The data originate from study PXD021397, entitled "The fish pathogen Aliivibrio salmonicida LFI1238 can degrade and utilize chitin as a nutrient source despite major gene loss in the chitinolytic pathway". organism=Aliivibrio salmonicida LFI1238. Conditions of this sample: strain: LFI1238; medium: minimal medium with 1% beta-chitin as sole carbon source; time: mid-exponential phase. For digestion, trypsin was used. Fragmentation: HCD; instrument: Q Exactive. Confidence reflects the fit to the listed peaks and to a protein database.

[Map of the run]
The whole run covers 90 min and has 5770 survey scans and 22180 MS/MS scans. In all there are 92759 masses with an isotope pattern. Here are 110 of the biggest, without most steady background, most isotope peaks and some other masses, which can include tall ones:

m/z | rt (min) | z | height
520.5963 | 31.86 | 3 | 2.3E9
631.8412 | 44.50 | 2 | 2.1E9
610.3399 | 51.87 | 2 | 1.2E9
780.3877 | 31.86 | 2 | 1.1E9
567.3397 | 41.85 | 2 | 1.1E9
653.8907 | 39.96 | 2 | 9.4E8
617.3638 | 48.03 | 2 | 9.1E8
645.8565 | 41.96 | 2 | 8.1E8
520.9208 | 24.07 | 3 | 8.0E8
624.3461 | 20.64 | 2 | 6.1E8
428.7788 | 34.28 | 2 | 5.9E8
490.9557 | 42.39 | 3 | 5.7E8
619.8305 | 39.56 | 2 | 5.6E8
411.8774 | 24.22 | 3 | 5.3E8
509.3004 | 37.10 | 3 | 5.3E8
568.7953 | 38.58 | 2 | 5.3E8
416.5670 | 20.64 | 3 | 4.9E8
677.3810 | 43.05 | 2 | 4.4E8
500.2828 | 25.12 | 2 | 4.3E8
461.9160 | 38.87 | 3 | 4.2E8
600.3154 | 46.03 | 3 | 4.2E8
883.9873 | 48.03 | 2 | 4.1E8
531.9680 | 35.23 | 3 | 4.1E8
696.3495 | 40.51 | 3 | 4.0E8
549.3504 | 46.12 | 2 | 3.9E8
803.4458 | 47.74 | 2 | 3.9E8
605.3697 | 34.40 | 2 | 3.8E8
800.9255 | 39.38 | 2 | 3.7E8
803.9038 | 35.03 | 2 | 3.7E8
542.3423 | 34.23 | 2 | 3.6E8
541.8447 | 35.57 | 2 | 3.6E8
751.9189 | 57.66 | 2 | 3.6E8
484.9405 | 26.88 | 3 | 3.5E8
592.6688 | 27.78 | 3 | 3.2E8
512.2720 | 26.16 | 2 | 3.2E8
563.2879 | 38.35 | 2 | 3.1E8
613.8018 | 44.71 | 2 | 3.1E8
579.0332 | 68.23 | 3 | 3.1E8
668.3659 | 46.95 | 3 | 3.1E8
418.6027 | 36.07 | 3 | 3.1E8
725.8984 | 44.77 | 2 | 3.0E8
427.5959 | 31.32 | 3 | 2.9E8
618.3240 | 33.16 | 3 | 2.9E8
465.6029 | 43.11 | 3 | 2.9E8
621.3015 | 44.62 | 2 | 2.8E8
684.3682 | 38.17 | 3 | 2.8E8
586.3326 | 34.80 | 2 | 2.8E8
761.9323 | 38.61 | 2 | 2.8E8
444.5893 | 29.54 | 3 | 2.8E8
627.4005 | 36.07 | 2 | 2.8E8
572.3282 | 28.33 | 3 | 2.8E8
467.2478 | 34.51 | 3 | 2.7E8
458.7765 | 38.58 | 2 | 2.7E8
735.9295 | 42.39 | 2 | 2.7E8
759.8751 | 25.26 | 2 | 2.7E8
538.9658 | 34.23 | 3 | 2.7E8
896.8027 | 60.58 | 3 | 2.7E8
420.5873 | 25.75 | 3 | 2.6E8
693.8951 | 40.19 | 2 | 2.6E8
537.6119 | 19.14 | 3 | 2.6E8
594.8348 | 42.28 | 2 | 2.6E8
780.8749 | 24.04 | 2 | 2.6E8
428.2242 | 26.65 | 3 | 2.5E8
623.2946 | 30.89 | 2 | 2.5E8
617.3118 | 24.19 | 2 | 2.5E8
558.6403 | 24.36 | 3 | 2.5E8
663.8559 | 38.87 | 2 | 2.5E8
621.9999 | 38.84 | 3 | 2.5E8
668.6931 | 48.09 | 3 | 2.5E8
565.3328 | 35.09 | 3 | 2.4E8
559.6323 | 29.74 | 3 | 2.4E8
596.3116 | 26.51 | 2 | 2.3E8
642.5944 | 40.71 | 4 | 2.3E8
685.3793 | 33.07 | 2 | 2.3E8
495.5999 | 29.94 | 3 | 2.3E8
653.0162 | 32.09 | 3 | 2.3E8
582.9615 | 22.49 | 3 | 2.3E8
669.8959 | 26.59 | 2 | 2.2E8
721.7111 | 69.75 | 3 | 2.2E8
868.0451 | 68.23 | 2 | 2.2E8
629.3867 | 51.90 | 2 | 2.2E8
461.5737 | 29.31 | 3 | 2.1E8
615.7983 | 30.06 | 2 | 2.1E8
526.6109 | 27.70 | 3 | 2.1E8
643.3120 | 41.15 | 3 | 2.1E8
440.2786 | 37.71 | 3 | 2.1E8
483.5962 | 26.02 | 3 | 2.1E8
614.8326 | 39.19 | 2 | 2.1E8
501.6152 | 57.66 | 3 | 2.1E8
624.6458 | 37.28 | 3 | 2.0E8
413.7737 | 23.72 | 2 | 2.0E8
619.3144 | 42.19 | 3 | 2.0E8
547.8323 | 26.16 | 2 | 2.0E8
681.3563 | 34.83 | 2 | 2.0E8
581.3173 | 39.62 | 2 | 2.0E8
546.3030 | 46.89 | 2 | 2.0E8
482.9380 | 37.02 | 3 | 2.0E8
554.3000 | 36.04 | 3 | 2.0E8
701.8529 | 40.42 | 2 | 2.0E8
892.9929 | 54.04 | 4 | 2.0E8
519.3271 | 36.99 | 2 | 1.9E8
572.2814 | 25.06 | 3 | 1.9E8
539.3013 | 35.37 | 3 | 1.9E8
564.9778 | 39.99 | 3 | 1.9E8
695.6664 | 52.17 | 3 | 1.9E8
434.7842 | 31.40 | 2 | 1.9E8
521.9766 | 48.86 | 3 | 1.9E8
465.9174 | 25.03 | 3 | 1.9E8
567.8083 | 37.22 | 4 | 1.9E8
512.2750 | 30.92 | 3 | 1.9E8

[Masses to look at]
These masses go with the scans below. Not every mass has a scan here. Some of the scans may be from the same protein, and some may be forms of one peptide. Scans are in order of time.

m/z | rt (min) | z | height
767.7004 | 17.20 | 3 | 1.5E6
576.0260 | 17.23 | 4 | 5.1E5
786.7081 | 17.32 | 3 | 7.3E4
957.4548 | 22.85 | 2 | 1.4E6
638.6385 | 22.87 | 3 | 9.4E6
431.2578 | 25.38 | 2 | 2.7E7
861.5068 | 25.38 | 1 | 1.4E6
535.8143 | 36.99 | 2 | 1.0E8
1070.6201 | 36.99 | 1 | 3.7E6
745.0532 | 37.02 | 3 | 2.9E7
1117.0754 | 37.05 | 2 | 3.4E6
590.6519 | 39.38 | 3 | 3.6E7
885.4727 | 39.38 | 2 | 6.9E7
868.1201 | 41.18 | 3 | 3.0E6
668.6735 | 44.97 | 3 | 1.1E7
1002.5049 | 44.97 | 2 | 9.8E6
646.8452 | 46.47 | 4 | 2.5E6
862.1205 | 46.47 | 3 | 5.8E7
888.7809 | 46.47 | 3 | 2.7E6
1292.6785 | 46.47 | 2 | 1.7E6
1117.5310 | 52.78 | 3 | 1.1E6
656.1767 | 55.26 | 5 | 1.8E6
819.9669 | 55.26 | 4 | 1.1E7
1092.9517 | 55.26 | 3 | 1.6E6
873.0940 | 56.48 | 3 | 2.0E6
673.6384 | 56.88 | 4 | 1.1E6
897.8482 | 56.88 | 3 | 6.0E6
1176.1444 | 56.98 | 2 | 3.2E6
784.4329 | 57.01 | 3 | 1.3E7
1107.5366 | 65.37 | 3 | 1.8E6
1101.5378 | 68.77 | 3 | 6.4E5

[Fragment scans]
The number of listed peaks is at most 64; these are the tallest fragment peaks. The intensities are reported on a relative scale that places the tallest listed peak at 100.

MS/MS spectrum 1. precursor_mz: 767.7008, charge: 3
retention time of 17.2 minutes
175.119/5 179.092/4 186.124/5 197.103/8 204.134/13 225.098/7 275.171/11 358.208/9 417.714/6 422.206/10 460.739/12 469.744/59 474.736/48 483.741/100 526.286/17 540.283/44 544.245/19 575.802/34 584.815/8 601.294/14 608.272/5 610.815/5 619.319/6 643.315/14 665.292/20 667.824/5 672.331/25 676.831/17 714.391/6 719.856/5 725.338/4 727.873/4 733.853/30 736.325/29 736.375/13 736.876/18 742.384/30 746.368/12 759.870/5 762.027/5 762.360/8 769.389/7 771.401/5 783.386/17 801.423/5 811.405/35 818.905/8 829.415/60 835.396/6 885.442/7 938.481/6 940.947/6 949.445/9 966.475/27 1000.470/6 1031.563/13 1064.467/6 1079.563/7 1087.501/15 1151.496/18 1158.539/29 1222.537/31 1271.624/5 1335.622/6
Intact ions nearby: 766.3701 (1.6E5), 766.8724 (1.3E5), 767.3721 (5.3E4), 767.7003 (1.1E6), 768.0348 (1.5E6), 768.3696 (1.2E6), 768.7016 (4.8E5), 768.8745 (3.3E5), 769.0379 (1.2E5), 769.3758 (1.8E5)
Best hit: GASRGDVVSHIASDNVAGGEM[Oxidation]AGK (99%)
Source protein: Autoinducer 2-binding periplasmic protein LuxP (rbsB, B6EKG9)
Fragment annotation: 204.134 [y2], 275.171 [y3], 422.206 [y4], 608.272 [y6], 665.292 [y7], 736.325 [y8], 835.396 [y9], 949.445 [y10], 1064.467 [y11], 1151.496 [y12], 1222.537 [y13], 1335.622 [y14], 544.245 [b6], 643.315 [b7], 742.384 [b8], 829.415 [b9], 966.475 [b10], 483.741 [b10 2+], 1079.563 [b11], 540.283 [b11 2+], 575.802 [b12 2+], 619.319 [b13 2+], 676.831 [b14 2+], 733.853 [b15 2+], 783.386 [b16 2+], 818.905 [b17 2+], 186.124 [y2-H2O], 358.208 [y4-CH4SO], 601.294 [y7-CH4SO], 672.331 [y8-CH4SO], 771.401 [y9-CH4SO], 885.442 [y10-CH4SO], 1000.470 [y11-CH4SO], 1087.501 [y12-CH4SO], 1158.539 [y13-CH4SO], 1271.624 [y14-CH4SO], 811.405 [b9-H2O], 474.736 [b10-H2O 2+], 667.824 [b14-H2O 2+], 725.338 [b15-NH3 2+], 714.391 [a8], 801.423 [a9], 938.481 [a10], 746.368 [parent-CH4SO 3+], 762.027 [parent-NH3 3+], 197.103 [SH-CO internal], 225.098 [SH internal], 762.360 [parent-NH3 3+ 13C]

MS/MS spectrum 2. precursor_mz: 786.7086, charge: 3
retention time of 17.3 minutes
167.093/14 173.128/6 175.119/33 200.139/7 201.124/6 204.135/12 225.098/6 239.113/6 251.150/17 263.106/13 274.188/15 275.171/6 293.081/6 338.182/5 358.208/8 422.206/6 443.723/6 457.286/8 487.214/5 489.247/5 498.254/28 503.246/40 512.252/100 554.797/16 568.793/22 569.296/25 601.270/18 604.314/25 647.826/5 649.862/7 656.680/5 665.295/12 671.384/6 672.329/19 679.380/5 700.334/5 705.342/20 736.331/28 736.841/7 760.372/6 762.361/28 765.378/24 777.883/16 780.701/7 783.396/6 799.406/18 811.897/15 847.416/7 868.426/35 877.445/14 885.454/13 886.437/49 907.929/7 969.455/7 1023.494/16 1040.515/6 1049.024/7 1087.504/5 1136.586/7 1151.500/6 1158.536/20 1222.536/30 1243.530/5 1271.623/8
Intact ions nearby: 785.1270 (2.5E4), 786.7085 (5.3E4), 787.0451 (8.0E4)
Against scan 1, the neutral mass is about 57.02 Da heavier. Shared peaks include that scan's y2, y3, y4, y7, y8, y12 and y13. Shifted by that mass: that scan's b6 to 601.270, b7 to 700.334, b8 to 799.406, b9 to 886.437, b10 to 1023.494.
Best hit: [Carbamidomethyl]-GASRGDVVSHIASDNVAGGEM[Oxidation]AGK (70%)
Source protein: Autoinducer 2-binding periplasmic protein LuxP (rbsB, B6EKG9), if the peptide is right
Fragment annotation: 204.135 [y2], 275.171 [y3], 422.206 [y4], 665.295 [y7], 736.331 [y8], 1151.500 [y12], 1222.536 [y13], 736.841 [y15 2+], 601.270 [b6], 700.334 [b7], 799.406 [b8], 886.437 [b9], 443.723 [b9 2+], 1023.494 [b10], 512.252 [b10 2+], 1136.586 [b11], 568.793 [b11 2+], 604.314 [b12 2+], 647.826 [b13 2+], 705.342 [b14 2+], 762.361 [b15 2+], 811.897 [b16 2+], 847.416 [b17 2+], 358.208 [y4-CH4SO], 672.329 [y8-CH4SO], 1087.504 [y12-CH4SO], 1158.536 [y13-CH4SO], 1271.623 [y14-CH4SO], 868.426 [b9-H2O], 503.246 [b10-H2O 2+], 765.378 [parent-CH4SO 3+], 780.701 [parent-H2O 3+], 225.098 [SH internal], 251.150 [HI internal], 338.182 [SHI internal], 569.296 [b11 2+ 13C]

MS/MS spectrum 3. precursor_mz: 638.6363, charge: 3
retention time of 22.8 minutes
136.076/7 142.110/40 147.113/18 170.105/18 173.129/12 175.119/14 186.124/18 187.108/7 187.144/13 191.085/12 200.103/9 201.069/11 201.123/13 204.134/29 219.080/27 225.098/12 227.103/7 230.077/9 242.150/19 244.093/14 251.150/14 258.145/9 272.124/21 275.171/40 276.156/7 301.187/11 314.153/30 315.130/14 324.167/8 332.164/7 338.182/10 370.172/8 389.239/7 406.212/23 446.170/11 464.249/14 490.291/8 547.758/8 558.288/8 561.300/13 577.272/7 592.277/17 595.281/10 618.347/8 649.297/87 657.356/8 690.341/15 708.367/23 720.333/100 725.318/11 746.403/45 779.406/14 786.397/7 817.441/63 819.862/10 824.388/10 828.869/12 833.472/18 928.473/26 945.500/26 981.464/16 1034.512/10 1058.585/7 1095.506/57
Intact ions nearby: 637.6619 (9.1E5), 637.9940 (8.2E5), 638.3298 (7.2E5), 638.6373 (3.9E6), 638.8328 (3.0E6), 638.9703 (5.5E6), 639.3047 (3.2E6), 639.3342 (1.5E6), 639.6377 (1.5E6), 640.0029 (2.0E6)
Best hit: GDVVSHIASDNVAGGEMAGK (99%)
Source protein: Autoinducer 2-binding periplasmic protein LuxP (rbsB, B6EKG9)
Fragment annotation: 147.113 [y1], 204.134 [y2], 275.171 [y3], 406.212 [y4], 592.277 [y6], 649.297 [y7], 720.333 [y8], 272.124 [b3], 595.281 [b6], 708.367 [b7], 779.406 [b8], 981.464 [b10], 1095.506 [b11], 186.124 [y2-H2O], 187.108 [y2-NH3], 258.145 [y3-NH3], 577.272 [b6-H2O], 225.098 [SH internal], 230.077 [DN internal], 244.093 [GGE internal], 251.150 [HI internal], 315.130 [AGGE internal], 324.167 [VSH internal], 338.182 [SHI internal]
Apparently also in the isolation window: MSIQAGAQTLEK (2+), giving 219.080 [b2], 276.156 [y2], 332.164 [b3], 389.239 [y3], 618.347 [y5], 746.403 [y7], 817.441 [y8], 945.500 [y9], 1058.585 [y10]

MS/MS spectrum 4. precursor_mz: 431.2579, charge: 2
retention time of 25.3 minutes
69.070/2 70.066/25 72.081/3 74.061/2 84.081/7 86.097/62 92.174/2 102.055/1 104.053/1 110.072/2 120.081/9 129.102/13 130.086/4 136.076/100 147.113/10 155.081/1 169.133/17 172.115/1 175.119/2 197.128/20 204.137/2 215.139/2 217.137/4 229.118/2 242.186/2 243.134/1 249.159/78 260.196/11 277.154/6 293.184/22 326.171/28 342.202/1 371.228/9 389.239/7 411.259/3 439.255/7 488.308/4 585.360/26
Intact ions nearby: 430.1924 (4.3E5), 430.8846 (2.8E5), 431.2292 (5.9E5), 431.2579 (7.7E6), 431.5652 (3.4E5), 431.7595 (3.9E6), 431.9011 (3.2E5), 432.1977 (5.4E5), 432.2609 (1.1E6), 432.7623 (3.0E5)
Best hit: YIPVELK (99%)
Source protein: Autoinducer 2-binding periplasmic protein LuxP (rbsB, B6EKG9)
Fragment annotation: 147.113 [y1], 260.196 [y2], 389.239 [y3], 488.308 [y4], 585.360 [y5], 293.184 [y5 2+], 277.154 [b2], 129.102 [y1-H2O], 130.086 [y1-NH3], 242.186 [y2-H2O], 371.228 [y3-H2O], 249.159 [a2], 169.133 [PV-CO internal], 197.128 [PV internal], 215.139 [EL-CO internal], 229.118 [VE internal], 243.134 [EL internal], 326.171 [PVE internal], 342.202 [VEL internal], 439.255 [IPVE internal], 70.066 [imm(P)], 72.081 [imm(V)], 84.081 [imm(K-NH3)], 86.097 [imm(L/I)], 102.055 [imm(E)], 136.076 [imm(Y)]

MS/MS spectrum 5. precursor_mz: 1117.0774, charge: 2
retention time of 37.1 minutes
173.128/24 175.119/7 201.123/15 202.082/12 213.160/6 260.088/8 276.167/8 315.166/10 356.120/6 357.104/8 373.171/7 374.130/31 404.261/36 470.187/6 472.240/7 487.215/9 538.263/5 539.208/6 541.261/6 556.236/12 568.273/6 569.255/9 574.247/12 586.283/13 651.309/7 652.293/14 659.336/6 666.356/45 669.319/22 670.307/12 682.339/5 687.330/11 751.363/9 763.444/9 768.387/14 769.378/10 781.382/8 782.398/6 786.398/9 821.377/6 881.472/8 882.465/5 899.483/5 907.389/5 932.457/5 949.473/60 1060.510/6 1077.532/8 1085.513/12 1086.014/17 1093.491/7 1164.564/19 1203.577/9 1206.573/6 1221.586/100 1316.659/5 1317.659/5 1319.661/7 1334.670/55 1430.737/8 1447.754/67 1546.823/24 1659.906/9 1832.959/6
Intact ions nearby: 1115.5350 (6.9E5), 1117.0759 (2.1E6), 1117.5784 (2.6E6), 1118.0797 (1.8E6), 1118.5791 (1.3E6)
Best hit: TVNSGDLVLLGSQPADFDRTK (99%)
Source protein: Autoinducer 2-binding periplasmic protein LuxP (rbsB, B6EKG9)
Fragment annotation: 404.261 [y3], 666.356 [y5], 781.382 [y6], 949.473 [y8], 1077.532 [y9], 1164.564 [y10], 1221.586 [y11], 1334.670 [y12], 1447.754 [y13], 1546.823 [y14], 1659.906 [y15], 201.123 [b2], 315.166 [b3], 574.247 [b6], 687.330 [b7], 786.398 [b8], 899.483 [b9], 1060.510 [y9-NH3], 1203.577 [y11-H2O], 1316.659 [y12-H2O], 1430.737 [y13-NH3], 556.236 [b6-H2O], 669.319 [b7-H2O], 670.307 [b7-NH3], 768.387 [b8-H2O], 769.378 [b8-NH3], 881.472 [b9-H2O], 882.465 [b9-NH3], 173.128 [a2], 659.336 [a7], 202.082 [NS internal], 213.160 [LV internal], 260.088 [SGD internal], 373.171 [SGDL internal], 374.130 [NSGD internal], 1317.659 [y12-H2O 13C]

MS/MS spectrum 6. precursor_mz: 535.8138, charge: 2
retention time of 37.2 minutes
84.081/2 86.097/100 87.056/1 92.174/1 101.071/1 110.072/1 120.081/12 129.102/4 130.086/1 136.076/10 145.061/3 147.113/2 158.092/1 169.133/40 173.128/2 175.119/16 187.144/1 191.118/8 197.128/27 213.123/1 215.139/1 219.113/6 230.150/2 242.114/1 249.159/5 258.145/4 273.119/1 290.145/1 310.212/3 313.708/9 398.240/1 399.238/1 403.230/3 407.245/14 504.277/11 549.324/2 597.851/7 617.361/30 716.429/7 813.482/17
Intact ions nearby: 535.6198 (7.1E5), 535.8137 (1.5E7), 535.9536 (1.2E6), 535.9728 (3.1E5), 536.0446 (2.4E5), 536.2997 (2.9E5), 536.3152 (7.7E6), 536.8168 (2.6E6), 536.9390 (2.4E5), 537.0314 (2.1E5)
Best hit: SGIPVLTLDR (99%)
Source protein: Autoinducer 2-binding periplasmic protein LuxP (rbsB, B6EKG9)
Fragment annotation: 175.119 [y1], 290.145 [y2], 403.230 [y3], 504.277 [y4], 617.361 [y5], 716.429 [y6], 813.482 [y7], 407.245 [y7 2+], 145.061 [b2], 258.145 [b3], 158.092 [y1-NH3], 273.119 [y2-NH3], 398.240 [y7-H2O 2+], 230.150 [a3], 169.133 [PV-CO internal], 187.144 [LT-CO internal], 197.128 [PV internal], 215.139 [LT internal], 310.212 [IPV internal], 86.097 [imm(L/I)]

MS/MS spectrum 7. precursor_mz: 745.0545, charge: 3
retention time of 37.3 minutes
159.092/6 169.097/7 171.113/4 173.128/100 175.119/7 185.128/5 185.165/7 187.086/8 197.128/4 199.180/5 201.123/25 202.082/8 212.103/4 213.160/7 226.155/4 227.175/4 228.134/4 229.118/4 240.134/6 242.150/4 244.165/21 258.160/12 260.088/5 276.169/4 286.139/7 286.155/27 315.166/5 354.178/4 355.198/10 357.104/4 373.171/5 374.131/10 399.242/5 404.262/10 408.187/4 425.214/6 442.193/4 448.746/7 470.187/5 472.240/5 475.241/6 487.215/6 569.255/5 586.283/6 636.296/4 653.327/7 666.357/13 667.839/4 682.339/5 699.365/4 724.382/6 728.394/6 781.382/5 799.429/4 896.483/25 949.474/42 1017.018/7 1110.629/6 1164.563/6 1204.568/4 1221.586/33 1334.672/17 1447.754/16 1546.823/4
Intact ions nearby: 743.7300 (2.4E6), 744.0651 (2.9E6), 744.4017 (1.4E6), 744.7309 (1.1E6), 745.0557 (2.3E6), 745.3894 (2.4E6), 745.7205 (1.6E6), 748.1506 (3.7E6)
The same neutral mass as scan 5, in a different charge state and at about the same time. Recurring here: scan 5's y5, y6, y8, y10, y11, y12, y13 and y14.
Best hit: TVNSGDLVLLGSQPADFDRTK (99%)
Source protein: Autoinducer 2-binding periplasmic protein LuxP (rbsB, B6EKG9)
Fragment annotation: 404.262 [y3], 666.357 [y5], 781.382 [y6], 949.474 [y8], 475.241 [y8 2+], 1164.563 [y10], 1221.586 [y11], 1334.672 [y12], 667.839 [y12 2+], 1447.754 [y13], 724.382 [y13 2+], 1546.823 [y14], 1017.018 [y19 2+], 201.123 [b2], 315.166 [b3], 1204.568 [y11-NH3], 442.193 [b5-NH3], 173.128 [a2], 169.097 [PA internal], 171.113 [LG internal], 185.165 [LV-CO internal], 199.180 [LL-CO internal], 202.082 [NS internal], 213.160 [LV internal], 227.175 [LL internal], 229.118 [DL internal], 260.088 [SGD internal], 286.139 [GDL internal], 373.171 [SGDL internal], 374.131 [NSGD internal]

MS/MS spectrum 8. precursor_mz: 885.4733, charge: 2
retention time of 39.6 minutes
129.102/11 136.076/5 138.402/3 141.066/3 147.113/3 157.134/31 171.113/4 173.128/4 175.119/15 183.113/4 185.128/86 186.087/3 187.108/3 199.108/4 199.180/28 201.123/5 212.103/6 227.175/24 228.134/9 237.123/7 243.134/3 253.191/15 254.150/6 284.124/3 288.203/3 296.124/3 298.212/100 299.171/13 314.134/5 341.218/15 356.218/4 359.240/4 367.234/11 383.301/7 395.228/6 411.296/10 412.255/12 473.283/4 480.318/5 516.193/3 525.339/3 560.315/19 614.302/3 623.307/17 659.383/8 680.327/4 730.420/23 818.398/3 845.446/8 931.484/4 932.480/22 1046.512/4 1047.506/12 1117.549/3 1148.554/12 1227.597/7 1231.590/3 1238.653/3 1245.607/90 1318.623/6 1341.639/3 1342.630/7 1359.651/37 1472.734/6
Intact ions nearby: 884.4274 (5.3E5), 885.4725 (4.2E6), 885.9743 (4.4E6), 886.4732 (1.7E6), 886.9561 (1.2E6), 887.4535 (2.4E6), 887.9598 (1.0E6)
Best hit: AILINPTDSDAVSNAIR (99%)
Source protein: Autoinducer 2-binding periplasmic protein LuxP (rbsB, B6EKG9)
Fragment annotation: 175.119 [y1], 288.203 [y2], 359.240 [y3], 473.283 [y4], 560.315 [y5], 659.383 [y6], 730.420 [y7], 845.446 [y8], 932.480 [y9], 1047.506 [y10], 1148.554 [y11], 1245.607 [y12], 623.307 [y12 2+], 1359.651 [y13], 680.327 [y13 2+], 1472.734 [y14], 185.128 [b2], 298.212 [b3], 411.296 [b4], 525.339 [b5], 1227.597 [y12-H2O], 614.302 [y12-H2O 2+], 1341.639 [y13-H2O], 1342.630 [y13-NH3], 157.134 [a2], 383.301 [a4], 171.113 [AV internal], 186.087 [NA internal], 187.108 [VS internal], 199.108 [PT internal], 199.180 [IL-CO internal], 212.103 [NP internal], 227.175 [IL internal], 228.134 [IN internal], 296.124 [PTD-H2O internal], 299.171 [NAI internal], 314.134 [PTD internal], 341.218 [LIN internal], 516.193 [PTDSD internal]

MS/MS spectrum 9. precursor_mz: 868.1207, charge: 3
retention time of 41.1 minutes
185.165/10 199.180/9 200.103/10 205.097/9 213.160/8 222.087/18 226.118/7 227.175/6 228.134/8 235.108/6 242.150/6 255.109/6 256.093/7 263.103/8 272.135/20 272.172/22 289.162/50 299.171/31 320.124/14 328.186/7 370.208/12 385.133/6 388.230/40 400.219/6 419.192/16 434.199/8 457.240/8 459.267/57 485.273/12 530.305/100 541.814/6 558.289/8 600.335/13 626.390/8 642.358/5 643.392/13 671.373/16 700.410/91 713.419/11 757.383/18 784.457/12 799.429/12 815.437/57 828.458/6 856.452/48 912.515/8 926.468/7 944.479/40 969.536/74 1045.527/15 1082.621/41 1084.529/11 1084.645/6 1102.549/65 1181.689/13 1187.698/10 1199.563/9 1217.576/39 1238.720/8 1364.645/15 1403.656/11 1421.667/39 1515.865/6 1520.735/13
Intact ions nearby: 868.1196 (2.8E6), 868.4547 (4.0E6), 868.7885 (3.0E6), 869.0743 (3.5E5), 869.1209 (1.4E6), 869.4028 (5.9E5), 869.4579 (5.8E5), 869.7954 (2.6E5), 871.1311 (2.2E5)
Best hit: AVQASGKDVLIVGFDGTEDGIAAVNR (99%)
Source protein: Autoinducer 2-binding periplasmic protein LuxP (rbsB, B6EKG9)
Fragment annotation: 289.162 [y2], 388.230 [y3], 459.267 [y4], 530.305 [y5], 643.392 [y6], 700.410 [y7], 815.437 [y8], 944.479 [y9], 1045.527 [y10], 1102.549 [y11], 1217.576 [y12], 1364.645 [y13], 1421.667 [y14], 1520.735 [y15], 299.171 [b3], 370.208 [b4], 457.240 [b5], 642.358 [b7], 757.383 [b8], 856.452 [b9], 969.536 [b10], 485.273 [b10 2+], 1082.621 [b11], 541.814 [b11 2+], 1181.689 [b12], 1238.720 [b13], 272.135 [y2-NH3], 926.468 [y9-H2O], 1084.529 [y11-H2O], 1199.563 [y12-H2O], 1403.656 [y14-H2O], 828.458 [a9], 185.165 [VL-CO internal], 199.180 [LI-CO internal], 200.103 [QA internal], 205.097 [GF internal], 213.160 [VL internal], 227.175 [LI internal], 228.134 [VQ internal], 235.108 [FD-CO internal], 242.150 [GIA internal], 263.103 [FD internal], 320.124 [GFD internal], 328.186 [DVL internal], 400.219 [GKDV internal], 419.192 [VGFD internal]

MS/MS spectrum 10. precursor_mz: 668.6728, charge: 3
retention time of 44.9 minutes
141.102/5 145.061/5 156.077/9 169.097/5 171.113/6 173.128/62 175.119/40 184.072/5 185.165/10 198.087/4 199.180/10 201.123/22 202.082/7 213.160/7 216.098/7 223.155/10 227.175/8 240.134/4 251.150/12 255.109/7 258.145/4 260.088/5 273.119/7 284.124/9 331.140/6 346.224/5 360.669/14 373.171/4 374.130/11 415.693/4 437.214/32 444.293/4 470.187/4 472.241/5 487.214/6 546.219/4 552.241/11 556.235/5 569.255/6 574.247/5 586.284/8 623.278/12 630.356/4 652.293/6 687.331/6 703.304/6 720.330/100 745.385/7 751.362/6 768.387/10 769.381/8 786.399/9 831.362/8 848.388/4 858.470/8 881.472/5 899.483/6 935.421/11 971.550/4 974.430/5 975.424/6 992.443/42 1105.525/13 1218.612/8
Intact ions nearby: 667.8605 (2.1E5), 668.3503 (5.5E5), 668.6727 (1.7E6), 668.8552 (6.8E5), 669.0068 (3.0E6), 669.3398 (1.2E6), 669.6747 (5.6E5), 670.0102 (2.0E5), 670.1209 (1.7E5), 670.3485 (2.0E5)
Compared with scan 5, the neutral mass is about 229.14 Da lighter. Shared peaks include scan 5's b2, b6, b7, b8 and b9. Shifted by that mass: scan 5's y3 to 175.119 (y1 here), y5 to 437.214 (y3 here), y6 to 552.241 (y4 here), y8 to 720.330 (y6 here), y9 to 848.388 (y7 here).
Best hit: TVNSGDLVLLGSQPADFDR (99%)
Source protein: Autoinducer 2-binding periplasmic protein LuxP (rbsB, B6EKG9)
Fragment annotation: 175.119 [y1], 437.214 [y3], 552.241 [y4], 623.278 [y5], 720.330 [y6], 360.669 [y6 2+], 848.388 [y7], 935.421 [y8], 992.443 [y9], 1105.525 [y10], 1218.612 [y11], 201.123 [b2], 574.247 [b6], 687.331 [b7], 786.399 [b8], 899.483 [b9], 273.119 [y2-NH3], 703.304 [y6-NH3], 831.362 [y7-NH3], 415.693 [y7-H2O 2+], 974.430 [y9-H2O], 975.424 [y9-NH3], 556.235 [b6-H2O], 768.387 [b8-H2O], 881.472 [b9-H2O], 173.128 [a2], 141.102 [PA-CO internal], 145.061 [SG internal], 169.097 [PA internal], 171.113 [LG internal], 184.072 [NS-H2O internal], 185.165 [LV-CO internal], 198.087 [SQ-H2O internal], 199.180 [LL-CO internal], 202.082 [NS internal], 213.160 [LV internal], 216.098 [SQ internal], 227.175 [LL internal], 240.134 [LGS-H2O internal], 258.145 [LGS internal], 260.088 [SGD internal], 284.124 [PAD internal], 373.171 [SGDL internal], 374.130 [NSGD internal], 546.219 [PADFD internal]

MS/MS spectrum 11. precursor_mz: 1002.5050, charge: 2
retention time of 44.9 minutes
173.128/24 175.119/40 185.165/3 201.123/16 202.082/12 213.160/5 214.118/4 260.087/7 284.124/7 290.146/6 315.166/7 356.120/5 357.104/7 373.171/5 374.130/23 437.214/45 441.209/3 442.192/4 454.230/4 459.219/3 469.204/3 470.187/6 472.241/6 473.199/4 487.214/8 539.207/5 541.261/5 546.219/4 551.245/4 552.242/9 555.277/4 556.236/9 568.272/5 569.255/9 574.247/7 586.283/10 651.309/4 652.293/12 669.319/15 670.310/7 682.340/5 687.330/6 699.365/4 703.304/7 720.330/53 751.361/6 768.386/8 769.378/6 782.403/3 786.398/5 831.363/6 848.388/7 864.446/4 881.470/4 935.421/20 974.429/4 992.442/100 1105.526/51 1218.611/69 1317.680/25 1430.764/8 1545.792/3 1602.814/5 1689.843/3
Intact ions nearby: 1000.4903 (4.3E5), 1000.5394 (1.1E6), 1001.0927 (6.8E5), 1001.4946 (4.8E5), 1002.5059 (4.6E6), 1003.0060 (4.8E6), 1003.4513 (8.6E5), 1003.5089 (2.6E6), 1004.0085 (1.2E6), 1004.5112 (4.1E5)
Same neutral mass as scan 10, in a different charge state and at about the same time. Shared peaks include scan 10's y3, y4, y6, y7, y8, y9, y10 and y11.
Best hit: TVNSGDLVLLGSQPADFDR (99%)
Source protein: Autoinducer 2-binding periplasmic protein LuxP (rbsB, B6EKG9)
Fragment annotation: 175.119 [y1], 290.146 [y2], 437.214 [y3], 552.242 [y4], 720.330 [y6], 848.388 [y7], 935.421 [y8], 992.442 [y9], 1105.526 [y10], 1218.611 [y11], 1317.680 [y12], 1430.764 [y13], 1545.792 [y14], 1602.814 [y15], 1689.843 [y16], 201.123 [b2], 315.166 [b3], 459.219 [b5], 574.247 [b6], 687.330 [b7], 786.398 [b8], 703.304 [y6-NH3], 831.363 [y7-NH3], 974.429 [y9-H2O], 441.209 [b5-H2O], 442.192 [b5-NH3], 556.236 [b6-H2O], 669.319 [b7-H2O], 670.310 [b7-NH3], 768.386 [b8-H2O], 769.378 [b8-NH3], 881.470 [b9-H2O], 173.128 [a2], 185.165 [LV-CO internal], 202.082 [NS internal], 213.160 [LV internal], 214.118 [VN internal], 260.087 [SGD internal], 284.124 [PAD internal], 373.171 [SGDL internal], 374.130 [NSGD internal], 546.219 [PADFD internal]

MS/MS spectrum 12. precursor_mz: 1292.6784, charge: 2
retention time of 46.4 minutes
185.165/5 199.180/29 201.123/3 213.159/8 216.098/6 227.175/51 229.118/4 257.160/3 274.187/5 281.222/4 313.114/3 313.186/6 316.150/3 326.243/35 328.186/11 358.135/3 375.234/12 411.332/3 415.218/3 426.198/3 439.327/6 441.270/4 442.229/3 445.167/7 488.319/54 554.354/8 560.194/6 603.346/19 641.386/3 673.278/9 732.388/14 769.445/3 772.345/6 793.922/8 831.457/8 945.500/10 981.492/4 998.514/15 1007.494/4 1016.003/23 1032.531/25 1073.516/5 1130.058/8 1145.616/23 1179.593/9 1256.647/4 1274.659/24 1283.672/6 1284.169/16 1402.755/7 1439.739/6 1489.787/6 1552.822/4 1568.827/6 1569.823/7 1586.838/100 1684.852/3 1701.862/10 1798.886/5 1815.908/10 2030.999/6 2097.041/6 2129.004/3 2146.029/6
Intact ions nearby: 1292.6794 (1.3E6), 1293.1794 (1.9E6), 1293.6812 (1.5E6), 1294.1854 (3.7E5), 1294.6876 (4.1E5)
Best hit: LIVLDSQNDPSKELSNVEDLTVR (99%)
Source protein: Autoinducer 2-binding periplasmic protein LuxP (rbsB, B6EKG9)
Fragment annotation: 274.187 [y2], 375.234 [y3], 488.319 [y4], 603.346 [y5], 732.388 [y6], 831.457 [y7], 945.500 [y8], 1032.531 [y9], 1145.616 [y10], 1274.659 [y11], 1402.755 [y12], 1489.787 [y13], 1586.838 [y14], 793.922 [y14 2+], 1701.862 [y15], 1815.908 [y16], 2030.999 [y18], 1016.003 [y18 2+], 2146.029 [y19], 1073.516 [y19 2+], 1130.058 [y20 2+], 1179.593 [y21 2+], 227.175 [b2], 326.243 [b3], 439.327 [b4], 554.354 [b5], 641.386 [b6], 769.445 [b7], 998.514 [b9], 1439.739 [b13], 1552.822 [b14], 2097.041 [b19], 257.160 [y2-NH3], 1256.647 [y11-H2O], 1568.827 [y14-H2O], 1569.823 [y14-NH3], 1684.852 [y15-NH3], 1798.886 [y16-NH3], 1007.494 [y18-NH3 2+], 2129.004 [y19-NH3], 981.492 [b9-NH3], 199.180 [a2], 411.332 [a4], 1283.672 [parent-H2O 2+], 1284.169 [parent-NH3 2+], 185.165 [IV-CO internal], 201.123 [LS internal], 213.159 [IV internal], 216.098 [SQ internal], 229.118 [LD internal], 313.186 [PSK internal], 316.150 [LDS internal], 328.186 [VLD internal], 358.135 [QND internal], 415.218 [VLDS internal], 441.270 [IVLD internal], 442.229 [PSKE internal], 445.167 [DSQN internal]

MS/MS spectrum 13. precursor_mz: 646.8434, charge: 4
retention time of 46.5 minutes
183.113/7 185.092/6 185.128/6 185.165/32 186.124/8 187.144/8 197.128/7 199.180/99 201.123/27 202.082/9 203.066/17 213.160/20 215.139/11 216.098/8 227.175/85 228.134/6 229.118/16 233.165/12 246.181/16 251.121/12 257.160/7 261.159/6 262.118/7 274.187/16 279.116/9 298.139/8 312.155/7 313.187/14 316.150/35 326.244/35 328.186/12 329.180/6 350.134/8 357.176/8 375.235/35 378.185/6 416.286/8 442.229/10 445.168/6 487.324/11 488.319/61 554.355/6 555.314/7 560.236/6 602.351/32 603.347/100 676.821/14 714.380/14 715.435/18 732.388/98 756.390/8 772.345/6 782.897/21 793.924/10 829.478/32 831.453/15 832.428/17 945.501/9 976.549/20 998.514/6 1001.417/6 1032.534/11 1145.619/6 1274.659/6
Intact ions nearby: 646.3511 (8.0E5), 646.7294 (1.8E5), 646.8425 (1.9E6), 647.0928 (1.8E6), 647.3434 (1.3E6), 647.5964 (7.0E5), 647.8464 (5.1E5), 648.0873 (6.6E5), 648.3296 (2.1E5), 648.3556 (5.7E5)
Same neutral mass as scan 12, at another charge and at about the same time. The peaks in common include scan 12's y5, y6, y7, y8, y9, y10, y11 and y14 2+.
Best hit: LIVLDSQNDPSKELSNVEDLTVR (99%)
Source protein: Autoinducer 2-binding periplasmic protein LuxP (rbsB, B6EKG9)
Fragment annotation: 274.187 [y2], 375.235 [y3], 488.319 [y4], 603.347 [y5], 732.388 [y6], 831.453 [y7], 945.501 [y8], 1032.534 [y9], 1145.619 [y10], 1274.659 [y11], 793.924 [y14 2+], 227.175 [b2], 326.244 [b3], 554.355 [b5], 998.514 [b9], 257.160 [y2-NH3], 714.380 [y6-H2O], 199.180 [a2], 183.113 [LS-H2O internal], 185.092 [PS internal], 185.165 [IV-CO internal], 187.144 [LT-CO internal], 197.128 [LT-H2O internal], 201.123 [LS internal], 202.082 [SN internal], 203.066 [DS internal], 213.160 [IV internal], 215.139 [LT internal], 216.098 [SQ internal], 229.118 [LD internal], 298.139 [LDS-H2O internal], 313.187 [PSK internal], 316.150 [LDS internal], 328.186 [VLD internal], 442.229 [PSKE internal], 445.168 [DSQN internal], 555.314 [PSKEL internal]

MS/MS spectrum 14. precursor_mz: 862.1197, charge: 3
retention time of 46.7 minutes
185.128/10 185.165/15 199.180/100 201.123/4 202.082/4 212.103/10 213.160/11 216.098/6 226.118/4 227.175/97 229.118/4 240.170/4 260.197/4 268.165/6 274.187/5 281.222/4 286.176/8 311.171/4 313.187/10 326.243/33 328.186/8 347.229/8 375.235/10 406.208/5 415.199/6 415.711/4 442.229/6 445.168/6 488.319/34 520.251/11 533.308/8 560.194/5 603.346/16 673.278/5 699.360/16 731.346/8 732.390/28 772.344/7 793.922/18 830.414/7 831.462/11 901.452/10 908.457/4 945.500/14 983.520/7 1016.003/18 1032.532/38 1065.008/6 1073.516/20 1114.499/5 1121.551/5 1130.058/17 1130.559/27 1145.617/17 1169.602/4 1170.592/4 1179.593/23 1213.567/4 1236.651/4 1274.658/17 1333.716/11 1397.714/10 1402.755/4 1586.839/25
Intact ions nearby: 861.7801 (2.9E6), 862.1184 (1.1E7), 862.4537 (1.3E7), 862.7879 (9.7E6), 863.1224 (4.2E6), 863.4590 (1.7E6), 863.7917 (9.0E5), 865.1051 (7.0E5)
The same neutral mass as scan 12, in a different charge state and at about the same time. Shared peaks include that scan's y11, y12, y14, y14 2+, y18 2+, y19 2+, y20 2+ and y21 2+.
Best hit: LIVLDSQNDPSKELSNVEDLTVR (99%)
Source protein: Autoinducer 2-binding periplasmic protein LuxP (rbsB, B6EKG9)
Fragment annotation: 274.187 [y2], 375.235 [y3], 488.319 [y4], 603.346 [y5], 732.390 [y6], 831.462 [y7], 945.500 [y8], 1032.532 [y9], 1145.617 [y10], 1274.658 [y11], 1402.755 [y12], 1586.839 [y14], 793.922 [y14 2+], 908.457 [y16 2+], 1016.003 [y18 2+], 1073.516 [y19 2+], 1130.058 [y20 2+], 1179.593 [y21 2+], 227.175 [b2], 326.243 [b3], 1065.008 [y19-NH3 2+], 1121.551 [y20-NH3 2+], 1170.592 [y21-H2O 2+], 199.180 [a2], 185.165 [IV-CO internal], 201.123 [LS internal], 202.082 [SN internal], 213.160 [IV internal], 216.098 [SQ internal], 229.118 [LD internal], 313.187 [PSK internal], 328.186 [VLD internal], 442.229 [PSKE internal], 445.168 [DSQN internal], 1130.559 [y20 2+ 13C]

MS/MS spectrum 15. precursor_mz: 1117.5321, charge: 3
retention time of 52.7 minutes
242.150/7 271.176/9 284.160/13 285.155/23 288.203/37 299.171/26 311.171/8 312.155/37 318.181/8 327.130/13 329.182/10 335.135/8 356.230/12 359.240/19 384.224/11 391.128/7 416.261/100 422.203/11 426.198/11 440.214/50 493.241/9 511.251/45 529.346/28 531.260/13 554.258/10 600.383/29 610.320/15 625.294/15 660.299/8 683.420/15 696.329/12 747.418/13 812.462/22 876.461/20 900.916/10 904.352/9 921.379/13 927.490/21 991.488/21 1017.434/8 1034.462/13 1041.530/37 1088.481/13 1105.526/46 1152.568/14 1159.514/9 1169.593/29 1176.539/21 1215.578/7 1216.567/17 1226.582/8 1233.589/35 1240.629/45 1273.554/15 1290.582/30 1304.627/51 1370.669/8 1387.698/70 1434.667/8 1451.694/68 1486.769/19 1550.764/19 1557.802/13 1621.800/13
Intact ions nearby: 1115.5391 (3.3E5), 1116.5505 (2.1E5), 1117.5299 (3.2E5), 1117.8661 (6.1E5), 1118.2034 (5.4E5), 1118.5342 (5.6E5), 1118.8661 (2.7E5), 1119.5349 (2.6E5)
Best hit: GLNVM[Dioxidation]ENMLAANPDVQAVFAQNDEM[Oxidation]ALGALR (50%) / GLNVMENM[Dioxidation]LAANPDVQAVFAQNDEM[Oxidation]ALGALR (40%)
The peaks do not settle the modification site.
Source protein: Autoinducer 2-binding periplasmic protein LuxP (rbsB, B6EKG9)
Fragment annotation (first sequence): 288.203 [y2], 359.240 [y3], 416.261 [y4], 529.346 [y5], 600.383 [y6], 747.418 [y7], 876.461 [y8], 991.488 [y9], 1105.526 [y10], 1233.589 [y11], 1304.627 [y12], 1451.694 [y13], 1550.764 [y14], 1621.800 [y15], 285.155 [b3], 384.224 [b4], 921.379 [b8], 1034.462 [b9], 1176.539 [b11], 1290.582 [b12], 271.176 [y2-NH3], 683.420 [y7-CH4SO], 812.462 [y8-CH4SO], 927.490 [y9-CH4SO], 1041.530 [y10-CH4SO], 1169.593 [y11-CH4SO], 1215.578 [y11-H2O], 1216.567 [y11-NH3], 1240.629 [y12-CH4SO], 1387.698 [y13-CH4SO], 1434.667 [y13-NH3], 1486.769 [y14-CH4SO], 1557.802 [y15-CH4SO], 904.352 [b8-NH3], 1017.434 [b9-NH3], 1088.481 [b10-NH3], 1159.514 [b11-NH3], 1273.554 [b12-NH3], 356.230 [a4], 242.150 [ALG internal], 299.171 [VQA internal], 312.155 [PDV internal], 318.181 [AVF internal], 327.130 [NPD internal], 426.198 [NPDV internal], 440.214 [PDVQ internal], 511.251 [PDVQA internal], 610.320 [PDVQAV internal]

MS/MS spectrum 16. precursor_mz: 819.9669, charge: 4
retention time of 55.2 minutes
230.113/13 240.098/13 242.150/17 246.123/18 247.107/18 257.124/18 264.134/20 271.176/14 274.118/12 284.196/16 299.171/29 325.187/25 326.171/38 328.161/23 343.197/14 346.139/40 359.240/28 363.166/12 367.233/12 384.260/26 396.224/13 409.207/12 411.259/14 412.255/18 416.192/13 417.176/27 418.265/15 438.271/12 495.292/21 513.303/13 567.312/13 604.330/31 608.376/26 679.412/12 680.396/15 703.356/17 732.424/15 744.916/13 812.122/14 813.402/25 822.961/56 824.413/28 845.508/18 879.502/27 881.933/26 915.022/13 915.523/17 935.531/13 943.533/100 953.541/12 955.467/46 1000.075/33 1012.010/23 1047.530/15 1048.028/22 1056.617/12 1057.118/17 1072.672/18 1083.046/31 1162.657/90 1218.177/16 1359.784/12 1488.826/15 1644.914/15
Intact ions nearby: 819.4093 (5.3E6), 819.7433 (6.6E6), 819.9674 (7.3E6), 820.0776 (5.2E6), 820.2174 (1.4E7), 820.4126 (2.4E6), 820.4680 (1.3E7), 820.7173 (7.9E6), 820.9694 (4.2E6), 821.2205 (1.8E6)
Best hit: GILGATIAQQPDLIGALGVETADKVLKGETVAK (99%)
Source protein: Autoinducer 2-binding periplasmic protein LuxP (rbsB, B6EKG9)
Fragment annotation: 418.265 [y4], 604.330 [y6], 732.424 [y7], 845.508 [y8], 1072.672 [y10], 1359.784 [y13], 680.396 [y13 2+], 1488.826 [y14], 744.916 [y14 2+], 1644.914 [y16], 822.961 [y16 2+], 879.502 [y17 2+], 915.022 [y18 2+], 943.533 [y19 2+], 1000.075 [y20 2+], 1056.617 [y21 2+], 1162.657 [y23 2+], 284.196 [b3], 412.255 [b5], 513.303 [b6], 953.541 [b10], 1218.177 [y24-NH3 2+], 495.292 [b6-H2O], 608.376 [b7-H2O], 679.412 [b8-H2O], 935.531 [b10-H2O], 384.260 [a5], 230.113 [GAT internal], 242.150 [LGA internal], 257.124 [QQ internal], 299.171 [GALG internal], 326.171 [PDL internal], 328.161 [AQQ internal], 343.197 [DKV internal], 567.312 [PDLIGA internal], 915.523 [y18 2+ 13C], 1057.118 [y21 2+ 13C]

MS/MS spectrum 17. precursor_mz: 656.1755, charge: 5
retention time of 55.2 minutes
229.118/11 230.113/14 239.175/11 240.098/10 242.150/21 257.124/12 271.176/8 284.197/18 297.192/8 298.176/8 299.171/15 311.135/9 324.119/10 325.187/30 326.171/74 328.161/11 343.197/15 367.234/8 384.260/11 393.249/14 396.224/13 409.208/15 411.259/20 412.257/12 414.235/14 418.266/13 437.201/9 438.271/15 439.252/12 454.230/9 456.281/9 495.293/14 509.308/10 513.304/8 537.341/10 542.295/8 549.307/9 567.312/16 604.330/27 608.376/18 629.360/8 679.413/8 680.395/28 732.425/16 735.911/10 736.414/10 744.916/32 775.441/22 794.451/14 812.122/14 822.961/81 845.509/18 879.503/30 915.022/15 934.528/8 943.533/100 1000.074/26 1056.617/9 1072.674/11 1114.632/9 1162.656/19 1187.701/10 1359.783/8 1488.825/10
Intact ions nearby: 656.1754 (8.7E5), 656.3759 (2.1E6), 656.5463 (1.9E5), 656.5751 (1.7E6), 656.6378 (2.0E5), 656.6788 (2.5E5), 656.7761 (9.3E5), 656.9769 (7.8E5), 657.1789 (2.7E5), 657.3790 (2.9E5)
Same neutral mass as scan 16, in a different charge state and at about the same time. Recurring here: that scan's y14 2+, y16 2+, y17 2+, y18 2+, y19 2+, y20 2+, y21 2+ and y23 2+.
Best hit: GILGATIAQQPDLIGALGVETADKVLKGETVAK (99%)
Source protein: Autoinducer 2-binding periplasmic protein LuxP (rbsB, B6EKG9)
Fragment annotation: 418.266 [y4], 604.330 [y6], 732.425 [y7], 845.509 [y8], 1072.674 [y10], 1187.701 [y11], 1359.783 [y13], 680.395 [y13 2+], 1488.825 [y14], 744.916 [y14 2+], 794.451 [y15 2+], 822.961 [y16 2+], 879.503 [y17 2+], 915.022 [y18 2+], 943.533 [y19 2+], 629.360 [y19 3+], 1000.074 [y20 2+], 1056.617 [y21 2+], 1162.656 [y23 2+], 775.441 [y23 3+], 284.197 [b3], 412.257 [b5], 513.304 [b6], 735.911 [y14-H2O 2+], 934.528 [y19-H2O 2+], 495.293 [b6-H2O], 608.376 [b7-H2O], 679.413 [b8-H2O], 384.260 [a5], 229.118 [DL internal], 230.113 [GAT internal], 242.150 [LGA internal], 257.124 [QQ internal], 299.171 [GALG internal], 326.171 [PDL internal], 328.161 [AQQ internal], 343.197 [DKV internal], 414.235 [TIAQ internal], 439.252 [PDLI internal], 454.230 [QPDL internal], 456.281 [DKVL internal], 567.312 [PDLIGA internal], 736.414 [y14-H2O 2+ 13C]

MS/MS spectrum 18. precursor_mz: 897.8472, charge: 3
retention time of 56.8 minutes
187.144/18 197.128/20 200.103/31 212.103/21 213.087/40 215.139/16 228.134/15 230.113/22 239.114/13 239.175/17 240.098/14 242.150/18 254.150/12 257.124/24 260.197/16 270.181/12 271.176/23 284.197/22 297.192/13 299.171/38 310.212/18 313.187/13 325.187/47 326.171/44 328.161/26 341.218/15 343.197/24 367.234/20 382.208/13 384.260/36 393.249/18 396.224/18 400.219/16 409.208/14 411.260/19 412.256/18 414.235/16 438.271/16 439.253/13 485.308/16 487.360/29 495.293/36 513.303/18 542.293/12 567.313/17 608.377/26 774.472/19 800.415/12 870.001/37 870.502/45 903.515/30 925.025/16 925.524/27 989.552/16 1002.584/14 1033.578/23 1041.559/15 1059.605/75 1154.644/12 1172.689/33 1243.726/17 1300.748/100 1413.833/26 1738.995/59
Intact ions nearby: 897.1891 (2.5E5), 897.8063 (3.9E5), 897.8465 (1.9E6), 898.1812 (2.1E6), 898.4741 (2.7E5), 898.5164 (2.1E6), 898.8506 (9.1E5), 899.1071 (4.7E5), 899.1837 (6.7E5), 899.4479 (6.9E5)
Relative to scan 16, this peptide measures about 585.32 Da lighter. The peaks in common include scan 16's b3, b5 and b6. Moved by the same mass: scan 16's y8 to 260.197 (y2 here), y10 to 487.360 (y4 here), y13 to 774.472 (y7 here), y14 to 903.515 (y8 here), y16 to 1059.605 (y10 here).
Best hit: GILGATIAQQPDLIGALGVETADKVLK (99%)
Source protein: Autoinducer 2-binding periplasmic protein LuxP (rbsB, B6EKG9)
Fragment annotation: 260.197 [y2], 487.360 [y4], 774.472 [y7], 903.515 [y8], 1002.584 [y9], 1059.605 [y10], 1172.689 [y11], 1243.726 [y12], 1300.748 [y13], 1413.833 [y14], 1738.995 [y17], 870.001 [y17 2+], 1033.578 [y20 2+], 284.197 [b3], 341.218 [b4], 412.256 [b5], 513.303 [b6], 925.025 [y18-H2O 2+], 925.524 [y18-NH3 2+], 989.552 [y19-NH3 2+], 495.293 [b6-H2O], 608.377 [b7-H2O], 384.260 [a5], 485.308 [a6], 187.144 [TI-CO internal], 197.128 [TI-H2O internal], 200.103 [AQ internal], 212.103 [GAT-H2O internal], 213.087 [PD internal], 215.139 [TI internal], 230.113 [GAT internal], 242.150 [LGA internal], 257.124 [QQ internal], 270.181 [LGV internal], 299.171 [GALG internal], 313.187 [IAQ internal], 326.171 [PDL internal], 328.161 [AQQ internal], 343.197 [DKV internal], 414.235 [TIAQ internal], 439.253 [PDLI internal], 567.313 [PDLIGA internal], 870.502 [y17 2+ 13C]

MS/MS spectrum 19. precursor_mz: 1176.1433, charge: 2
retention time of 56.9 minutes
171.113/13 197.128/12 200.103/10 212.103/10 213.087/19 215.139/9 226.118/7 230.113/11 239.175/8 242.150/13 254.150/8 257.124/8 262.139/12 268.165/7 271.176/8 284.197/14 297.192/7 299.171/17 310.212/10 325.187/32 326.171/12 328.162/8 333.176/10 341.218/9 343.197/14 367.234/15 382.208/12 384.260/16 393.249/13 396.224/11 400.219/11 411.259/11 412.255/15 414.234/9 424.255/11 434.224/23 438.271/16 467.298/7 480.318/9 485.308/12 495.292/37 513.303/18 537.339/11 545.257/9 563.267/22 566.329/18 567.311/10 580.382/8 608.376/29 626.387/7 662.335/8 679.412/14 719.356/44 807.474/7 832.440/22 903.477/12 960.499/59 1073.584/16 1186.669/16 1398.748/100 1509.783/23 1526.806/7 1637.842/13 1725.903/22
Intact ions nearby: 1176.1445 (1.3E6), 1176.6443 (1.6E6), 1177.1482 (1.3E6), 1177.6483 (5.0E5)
Relative to scan 18, this peptide measures about 340.25 Da lighter. The peaks in common include that scan's b3, b4, b5 and b6. Shifted by that mass: scan 18's y7 to 434.224 (y4 here), y8 to 563.267 (y5 here), y9 to 662.335 (y6 here), y10 to 719.356 (y7 here), y11 to 832.440 (y8 here).
Best hit: GILGATIAQQPDLIGALGVETADK (99%)
Source protein: Autoinducer 2-binding periplasmic protein LuxP (rbsB, B6EKG9)
Fragment annotation: 262.139 [y2], 333.176 [y3], 434.224 [y4], 563.267 [y5], 662.335 [y6], 719.356 [y7], 832.440 [y8], 903.477 [y9], 960.499 [y10], 1073.584 [y11], 1186.669 [y12], 1398.748 [y14], 1526.806 [y15], 1725.903 [y17], 171.113 [b2], 284.197 [b3], 341.218 [b4], 412.255 [b5], 513.303 [b6], 626.387 [b7], 545.257 [y5-H2O], 1509.783 [y15-NH3], 1637.842 [y16-NH3], 495.292 [b6-H2O], 608.376 [b7-H2O], 679.412 [b8-H2O], 807.474 [b9-H2O], 384.260 [a5], 485.308 [a6], 197.128 [TI-H2O internal], 200.103 [AQ internal], 212.103 [GAT-H2O internal], 213.087 [PD internal], 215.139 [TI internal], 226.118 [QP internal], 230.113 [GAT internal], 242.150 [LGA internal], 257.124 [QQ internal], 299.171 [GALG internal], 326.171 [PDL internal], 328.162 [AQQ internal], 343.197 [LGAT internal], 414.234 [TIAQ internal], 567.311 [PDLIGA internal]

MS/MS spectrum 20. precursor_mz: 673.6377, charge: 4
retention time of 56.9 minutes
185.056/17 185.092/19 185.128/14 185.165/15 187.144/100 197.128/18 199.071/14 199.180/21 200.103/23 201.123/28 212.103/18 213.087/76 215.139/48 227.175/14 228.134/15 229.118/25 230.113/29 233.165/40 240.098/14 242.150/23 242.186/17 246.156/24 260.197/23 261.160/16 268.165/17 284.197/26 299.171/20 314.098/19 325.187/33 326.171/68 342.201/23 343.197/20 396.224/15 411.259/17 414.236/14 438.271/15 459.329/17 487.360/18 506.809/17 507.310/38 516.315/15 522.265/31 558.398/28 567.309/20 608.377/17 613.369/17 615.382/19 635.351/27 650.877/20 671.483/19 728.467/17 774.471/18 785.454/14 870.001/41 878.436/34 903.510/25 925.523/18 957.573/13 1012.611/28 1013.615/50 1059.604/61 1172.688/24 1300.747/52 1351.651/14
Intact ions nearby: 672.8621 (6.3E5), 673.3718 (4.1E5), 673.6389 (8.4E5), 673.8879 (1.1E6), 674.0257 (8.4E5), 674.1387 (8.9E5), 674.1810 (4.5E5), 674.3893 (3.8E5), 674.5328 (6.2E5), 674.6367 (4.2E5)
The same neutral mass as scan 18, in a different charge state and at about the same time. The peaks in common include scan 18's y2, y4, y7, y8, y10, y11, y13 and y17 2+.
Best hit: GILGATIAQQPDLIGALGVETADKVLK (90%)
Source protein: Autoinducer 2-binding periplasmic protein LuxP (rbsB, B6EKG9)
Fragment annotation: 260.197 [y2], 487.360 [y4], 774.471 [y7], 903.510 [y8], 1059.604 [y10], 1172.688 [y11], 1300.747 [y13], 650.877 [y13 2+], 870.001 [y17 2+], 284.197 [b3], 242.186 [y2-H2O], 925.523 [y18-NH3 2+], 608.377 [b7-H2O], 212.103 [GAT-H2O internal], 230.113 [GAT internal], 242.150 [LGA internal], 299.171 [GALG internal], 326.171 [PDL internal], 342.201 [DLI internal], 343.197 [DKV internal], 414.236 [TIAQ internal]

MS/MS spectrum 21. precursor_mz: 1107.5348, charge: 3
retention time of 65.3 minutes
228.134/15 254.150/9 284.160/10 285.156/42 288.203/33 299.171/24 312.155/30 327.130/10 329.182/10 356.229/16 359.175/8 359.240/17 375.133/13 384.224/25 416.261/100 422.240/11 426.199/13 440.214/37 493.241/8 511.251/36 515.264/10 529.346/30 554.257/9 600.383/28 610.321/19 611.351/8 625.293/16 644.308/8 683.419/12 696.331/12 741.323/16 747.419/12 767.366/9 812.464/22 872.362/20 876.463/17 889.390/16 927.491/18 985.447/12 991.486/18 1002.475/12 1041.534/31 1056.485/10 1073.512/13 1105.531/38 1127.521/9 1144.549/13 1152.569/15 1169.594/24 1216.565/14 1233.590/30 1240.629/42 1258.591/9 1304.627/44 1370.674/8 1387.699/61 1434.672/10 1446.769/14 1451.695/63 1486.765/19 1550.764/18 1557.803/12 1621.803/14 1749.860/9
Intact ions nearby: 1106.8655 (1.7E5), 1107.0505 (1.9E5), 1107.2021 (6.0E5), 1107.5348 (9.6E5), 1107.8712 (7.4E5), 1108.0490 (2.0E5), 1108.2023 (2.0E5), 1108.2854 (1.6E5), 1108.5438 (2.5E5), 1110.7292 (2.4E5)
Best hit: GLNVMENMLAANPDVQAVFAQNDEM[Oxidation]ALGALR via the M+2 peak (95%)
Source protein: Autoinducer 2-binding periplasmic protein LuxP (rbsB, B6EKG9)
Fragment annotation: 288.203 [y2], 359.240 [y3], 416.261 [y4], 529.346 [y5], 600.383 [y6], 747.419 [y7], 876.463 [y8], 991.486 [y9], 1105.531 [y10], 1233.590 [y11], 1304.627 [y12], 1451.695 [y13], 1550.764 [y14], 1621.803 [y15], 1749.860 [y16], 285.156 [b3], 384.224 [b4], 515.264 [b5], 644.308 [b6], 889.390 [b8], 1002.475 [b9], 1073.512 [b10], 1144.549 [b11], 1258.591 [b12], 683.419 [y7-CH4SO], 812.464 [y8-CH4SO], 927.491 [y9-CH4SO], 1041.534 [y10-CH4SO], 1169.594 [y11-CH4SO], 1216.565 [y11-NH3], 1240.629 [y12-CH4SO], 1387.699 [y13-CH4SO], 1434.672 [y13-NH3], 1486.765 [y14-CH4SO], 767.366 [y14-NH3 2+], 1557.803 [y15-CH4SO], 741.323 [b7-NH3], 872.362 [b8-NH3], 985.447 [b9-NH3], 1056.485 [b10-NH3], 1127.521 [b11-NH3], 356.229 [a4], 228.134 [LN internal], 299.171 [VQA internal], 312.155 [PDV internal], 327.130 [NPD internal], 359.175 [NML internal], 375.133 [MEN internal], 426.199 [NPDV internal], 440.214 [PDVQ internal], 511.251 [PDVQA internal], 610.321 [PDVQAV internal]

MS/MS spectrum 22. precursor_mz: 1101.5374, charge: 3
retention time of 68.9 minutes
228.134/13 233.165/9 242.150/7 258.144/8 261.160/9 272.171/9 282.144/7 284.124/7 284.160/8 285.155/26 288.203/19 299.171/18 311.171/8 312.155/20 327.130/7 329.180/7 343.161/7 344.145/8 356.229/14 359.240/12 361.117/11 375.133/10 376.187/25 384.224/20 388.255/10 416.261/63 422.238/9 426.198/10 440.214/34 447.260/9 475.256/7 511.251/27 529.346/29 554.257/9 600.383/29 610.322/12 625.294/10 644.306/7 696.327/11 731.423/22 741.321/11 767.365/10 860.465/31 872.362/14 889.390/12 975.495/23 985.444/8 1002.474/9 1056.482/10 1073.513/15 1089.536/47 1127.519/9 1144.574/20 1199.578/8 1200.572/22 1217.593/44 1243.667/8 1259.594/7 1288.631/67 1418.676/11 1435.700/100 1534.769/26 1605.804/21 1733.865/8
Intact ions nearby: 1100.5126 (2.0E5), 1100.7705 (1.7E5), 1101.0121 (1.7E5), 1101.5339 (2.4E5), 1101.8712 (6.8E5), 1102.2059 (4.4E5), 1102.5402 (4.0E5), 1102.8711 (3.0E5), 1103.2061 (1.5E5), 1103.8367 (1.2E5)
Best hit: GLNVMENMLAANPDVQAVFAQNDEMALGALR (99%)
Source protein: Autoinducer 2-binding periplasmic protein LuxP (rbsB, B6EKG9)
Fragment annotation: 288.203 [y2], 359.240 [y3], 416.261 [y4], 529.346 [y5], 600.383 [y6], 731.423 [y7], 860.465 [y8], 975.495 [y9], 1089.536 [y10], 1217.593 [y11], 1288.631 [y12], 1435.700 [y13], 1534.769 [y14], 1605.804 [y15], 1733.865 [y16], 285.155 [b3], 384.224 [b4], 644.306 [b6], 889.390 [b8], 1002.474 [b9], 1073.513 [b10], 1199.578 [y11-H2O], 1200.572 [y11-NH3], 1418.676 [y13-NH3], 741.321 [b7-NH3], 872.362 [b8-NH3], 985.444 [b9-NH3], 1056.482 [b10-NH3], 1127.519 [b11-NH3], 356.229 [a4], 228.134 [LN internal], 242.150 [ALG internal], 299.171 [VQA internal], 312.155 [PDV internal], 327.130 [NPD internal], 343.161 [DVQ internal], 375.133 [MEN internal], 426.198 [NPDV internal], 440.214 [PDVQ internal], 511.251 [PDVQA internal], 610.322 [PDVQAV internal]

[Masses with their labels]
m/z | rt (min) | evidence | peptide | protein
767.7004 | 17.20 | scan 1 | GASRGDVVSHIASDNVAGGEM[Oxidation]AGK | rbsB
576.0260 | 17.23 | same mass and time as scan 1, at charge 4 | GASRGDVVSHIASDNVAGGEM[Oxidation]AGK | rbsB
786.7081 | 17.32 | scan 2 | [Carbamidomethyl]-GASRGDVVSHIASDNVAGGEM[Oxidation]AGK (uncertain) | rbsB, if the peptide is right
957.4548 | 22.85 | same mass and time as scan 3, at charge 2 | GDVVSHIASDNVAGGEMAGK | rbsB
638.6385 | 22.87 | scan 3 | GDVVSHIASDNVAGGEMAGK | rbsB
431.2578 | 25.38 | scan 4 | YIPVELK | rbsB
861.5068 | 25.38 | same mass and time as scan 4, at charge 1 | YIPVELK | rbsB
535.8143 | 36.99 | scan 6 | SGIPVLTLDR | rbsB
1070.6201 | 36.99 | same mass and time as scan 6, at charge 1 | SGIPVLTLDR | rbsB
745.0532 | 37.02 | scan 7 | TVNSGDLVLLGSQPADFDRTK | rbsB
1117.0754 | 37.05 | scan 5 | TVNSGDLVLLGSQPADFDRTK | rbsB
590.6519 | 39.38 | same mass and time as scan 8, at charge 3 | AILINPTDSDAVSNAIR | rbsB
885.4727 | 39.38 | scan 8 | AILINPTDSDAVSNAIR | rbsB
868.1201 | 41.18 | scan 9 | AVQASGKDVLIVGFDGTEDGIAAVNR | rbsB
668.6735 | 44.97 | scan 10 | TVNSGDLVLLGSQPADFDR | rbsB
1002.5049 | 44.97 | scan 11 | TVNSGDLVLLGSQPADFDR | rbsB
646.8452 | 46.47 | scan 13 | LIVLDSQNDPSKELSNVEDLTVR | rbsB
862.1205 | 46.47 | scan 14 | LIVLDSQNDPSKELSNVEDLTVR | rbsB
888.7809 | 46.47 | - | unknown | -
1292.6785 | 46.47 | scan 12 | LIVLDSQNDPSKELSNVEDLTVR | rbsB
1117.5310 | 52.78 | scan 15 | GLNVM[Dioxidation]ENMLAANPDVQAVFAQNDEM[Oxidation]ALGALR (site uncertain) | rbsB
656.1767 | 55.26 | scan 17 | GILGATIAQQPDLIGALGVETADKVLKGETVAK | rbsB
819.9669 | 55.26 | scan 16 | GILGATIAQQPDLIGALGVETADKVLKGETVAK | rbsB
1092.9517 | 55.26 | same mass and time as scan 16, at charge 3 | GILGATIAQQPDLIGALGVETADKVLKGETVAK | rbsB
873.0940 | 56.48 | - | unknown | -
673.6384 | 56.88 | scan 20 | GILGATIAQQPDLIGALGVETADKVLK | rbsB
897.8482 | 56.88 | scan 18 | GILGATIAQQPDLIGALGVETADKVLK | rbsB
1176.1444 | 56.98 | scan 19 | GILGATIAQQPDLIGALGVETADK | rbsB
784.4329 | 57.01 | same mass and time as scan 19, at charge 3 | GILGATIAQQPDLIGALGVETADK | rbsB
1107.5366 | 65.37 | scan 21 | GLNVMENMLAANPDVQAVFAQNDEM[Oxidation]ALGALR via the M+2 peak | rbsB
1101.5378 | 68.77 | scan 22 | GLNVMENMLAANPDVQAVFAQNDEMALGALR | rbsB

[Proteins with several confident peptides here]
- Scans 1, 3, 4, 5, 6, 7, 8, 9, 10, 11, 12, 13, 14, 15, 16, 17, 18, 19, 20, 21 and 22: 13 peptides of Autoinducer 2-binding periplasmic protein LuxP (rbsB, B6EKG9). These scans cover residues 57-79, 83-99, 104-137 and 171-288 of its 292 residues. Scan 2 may belong here too.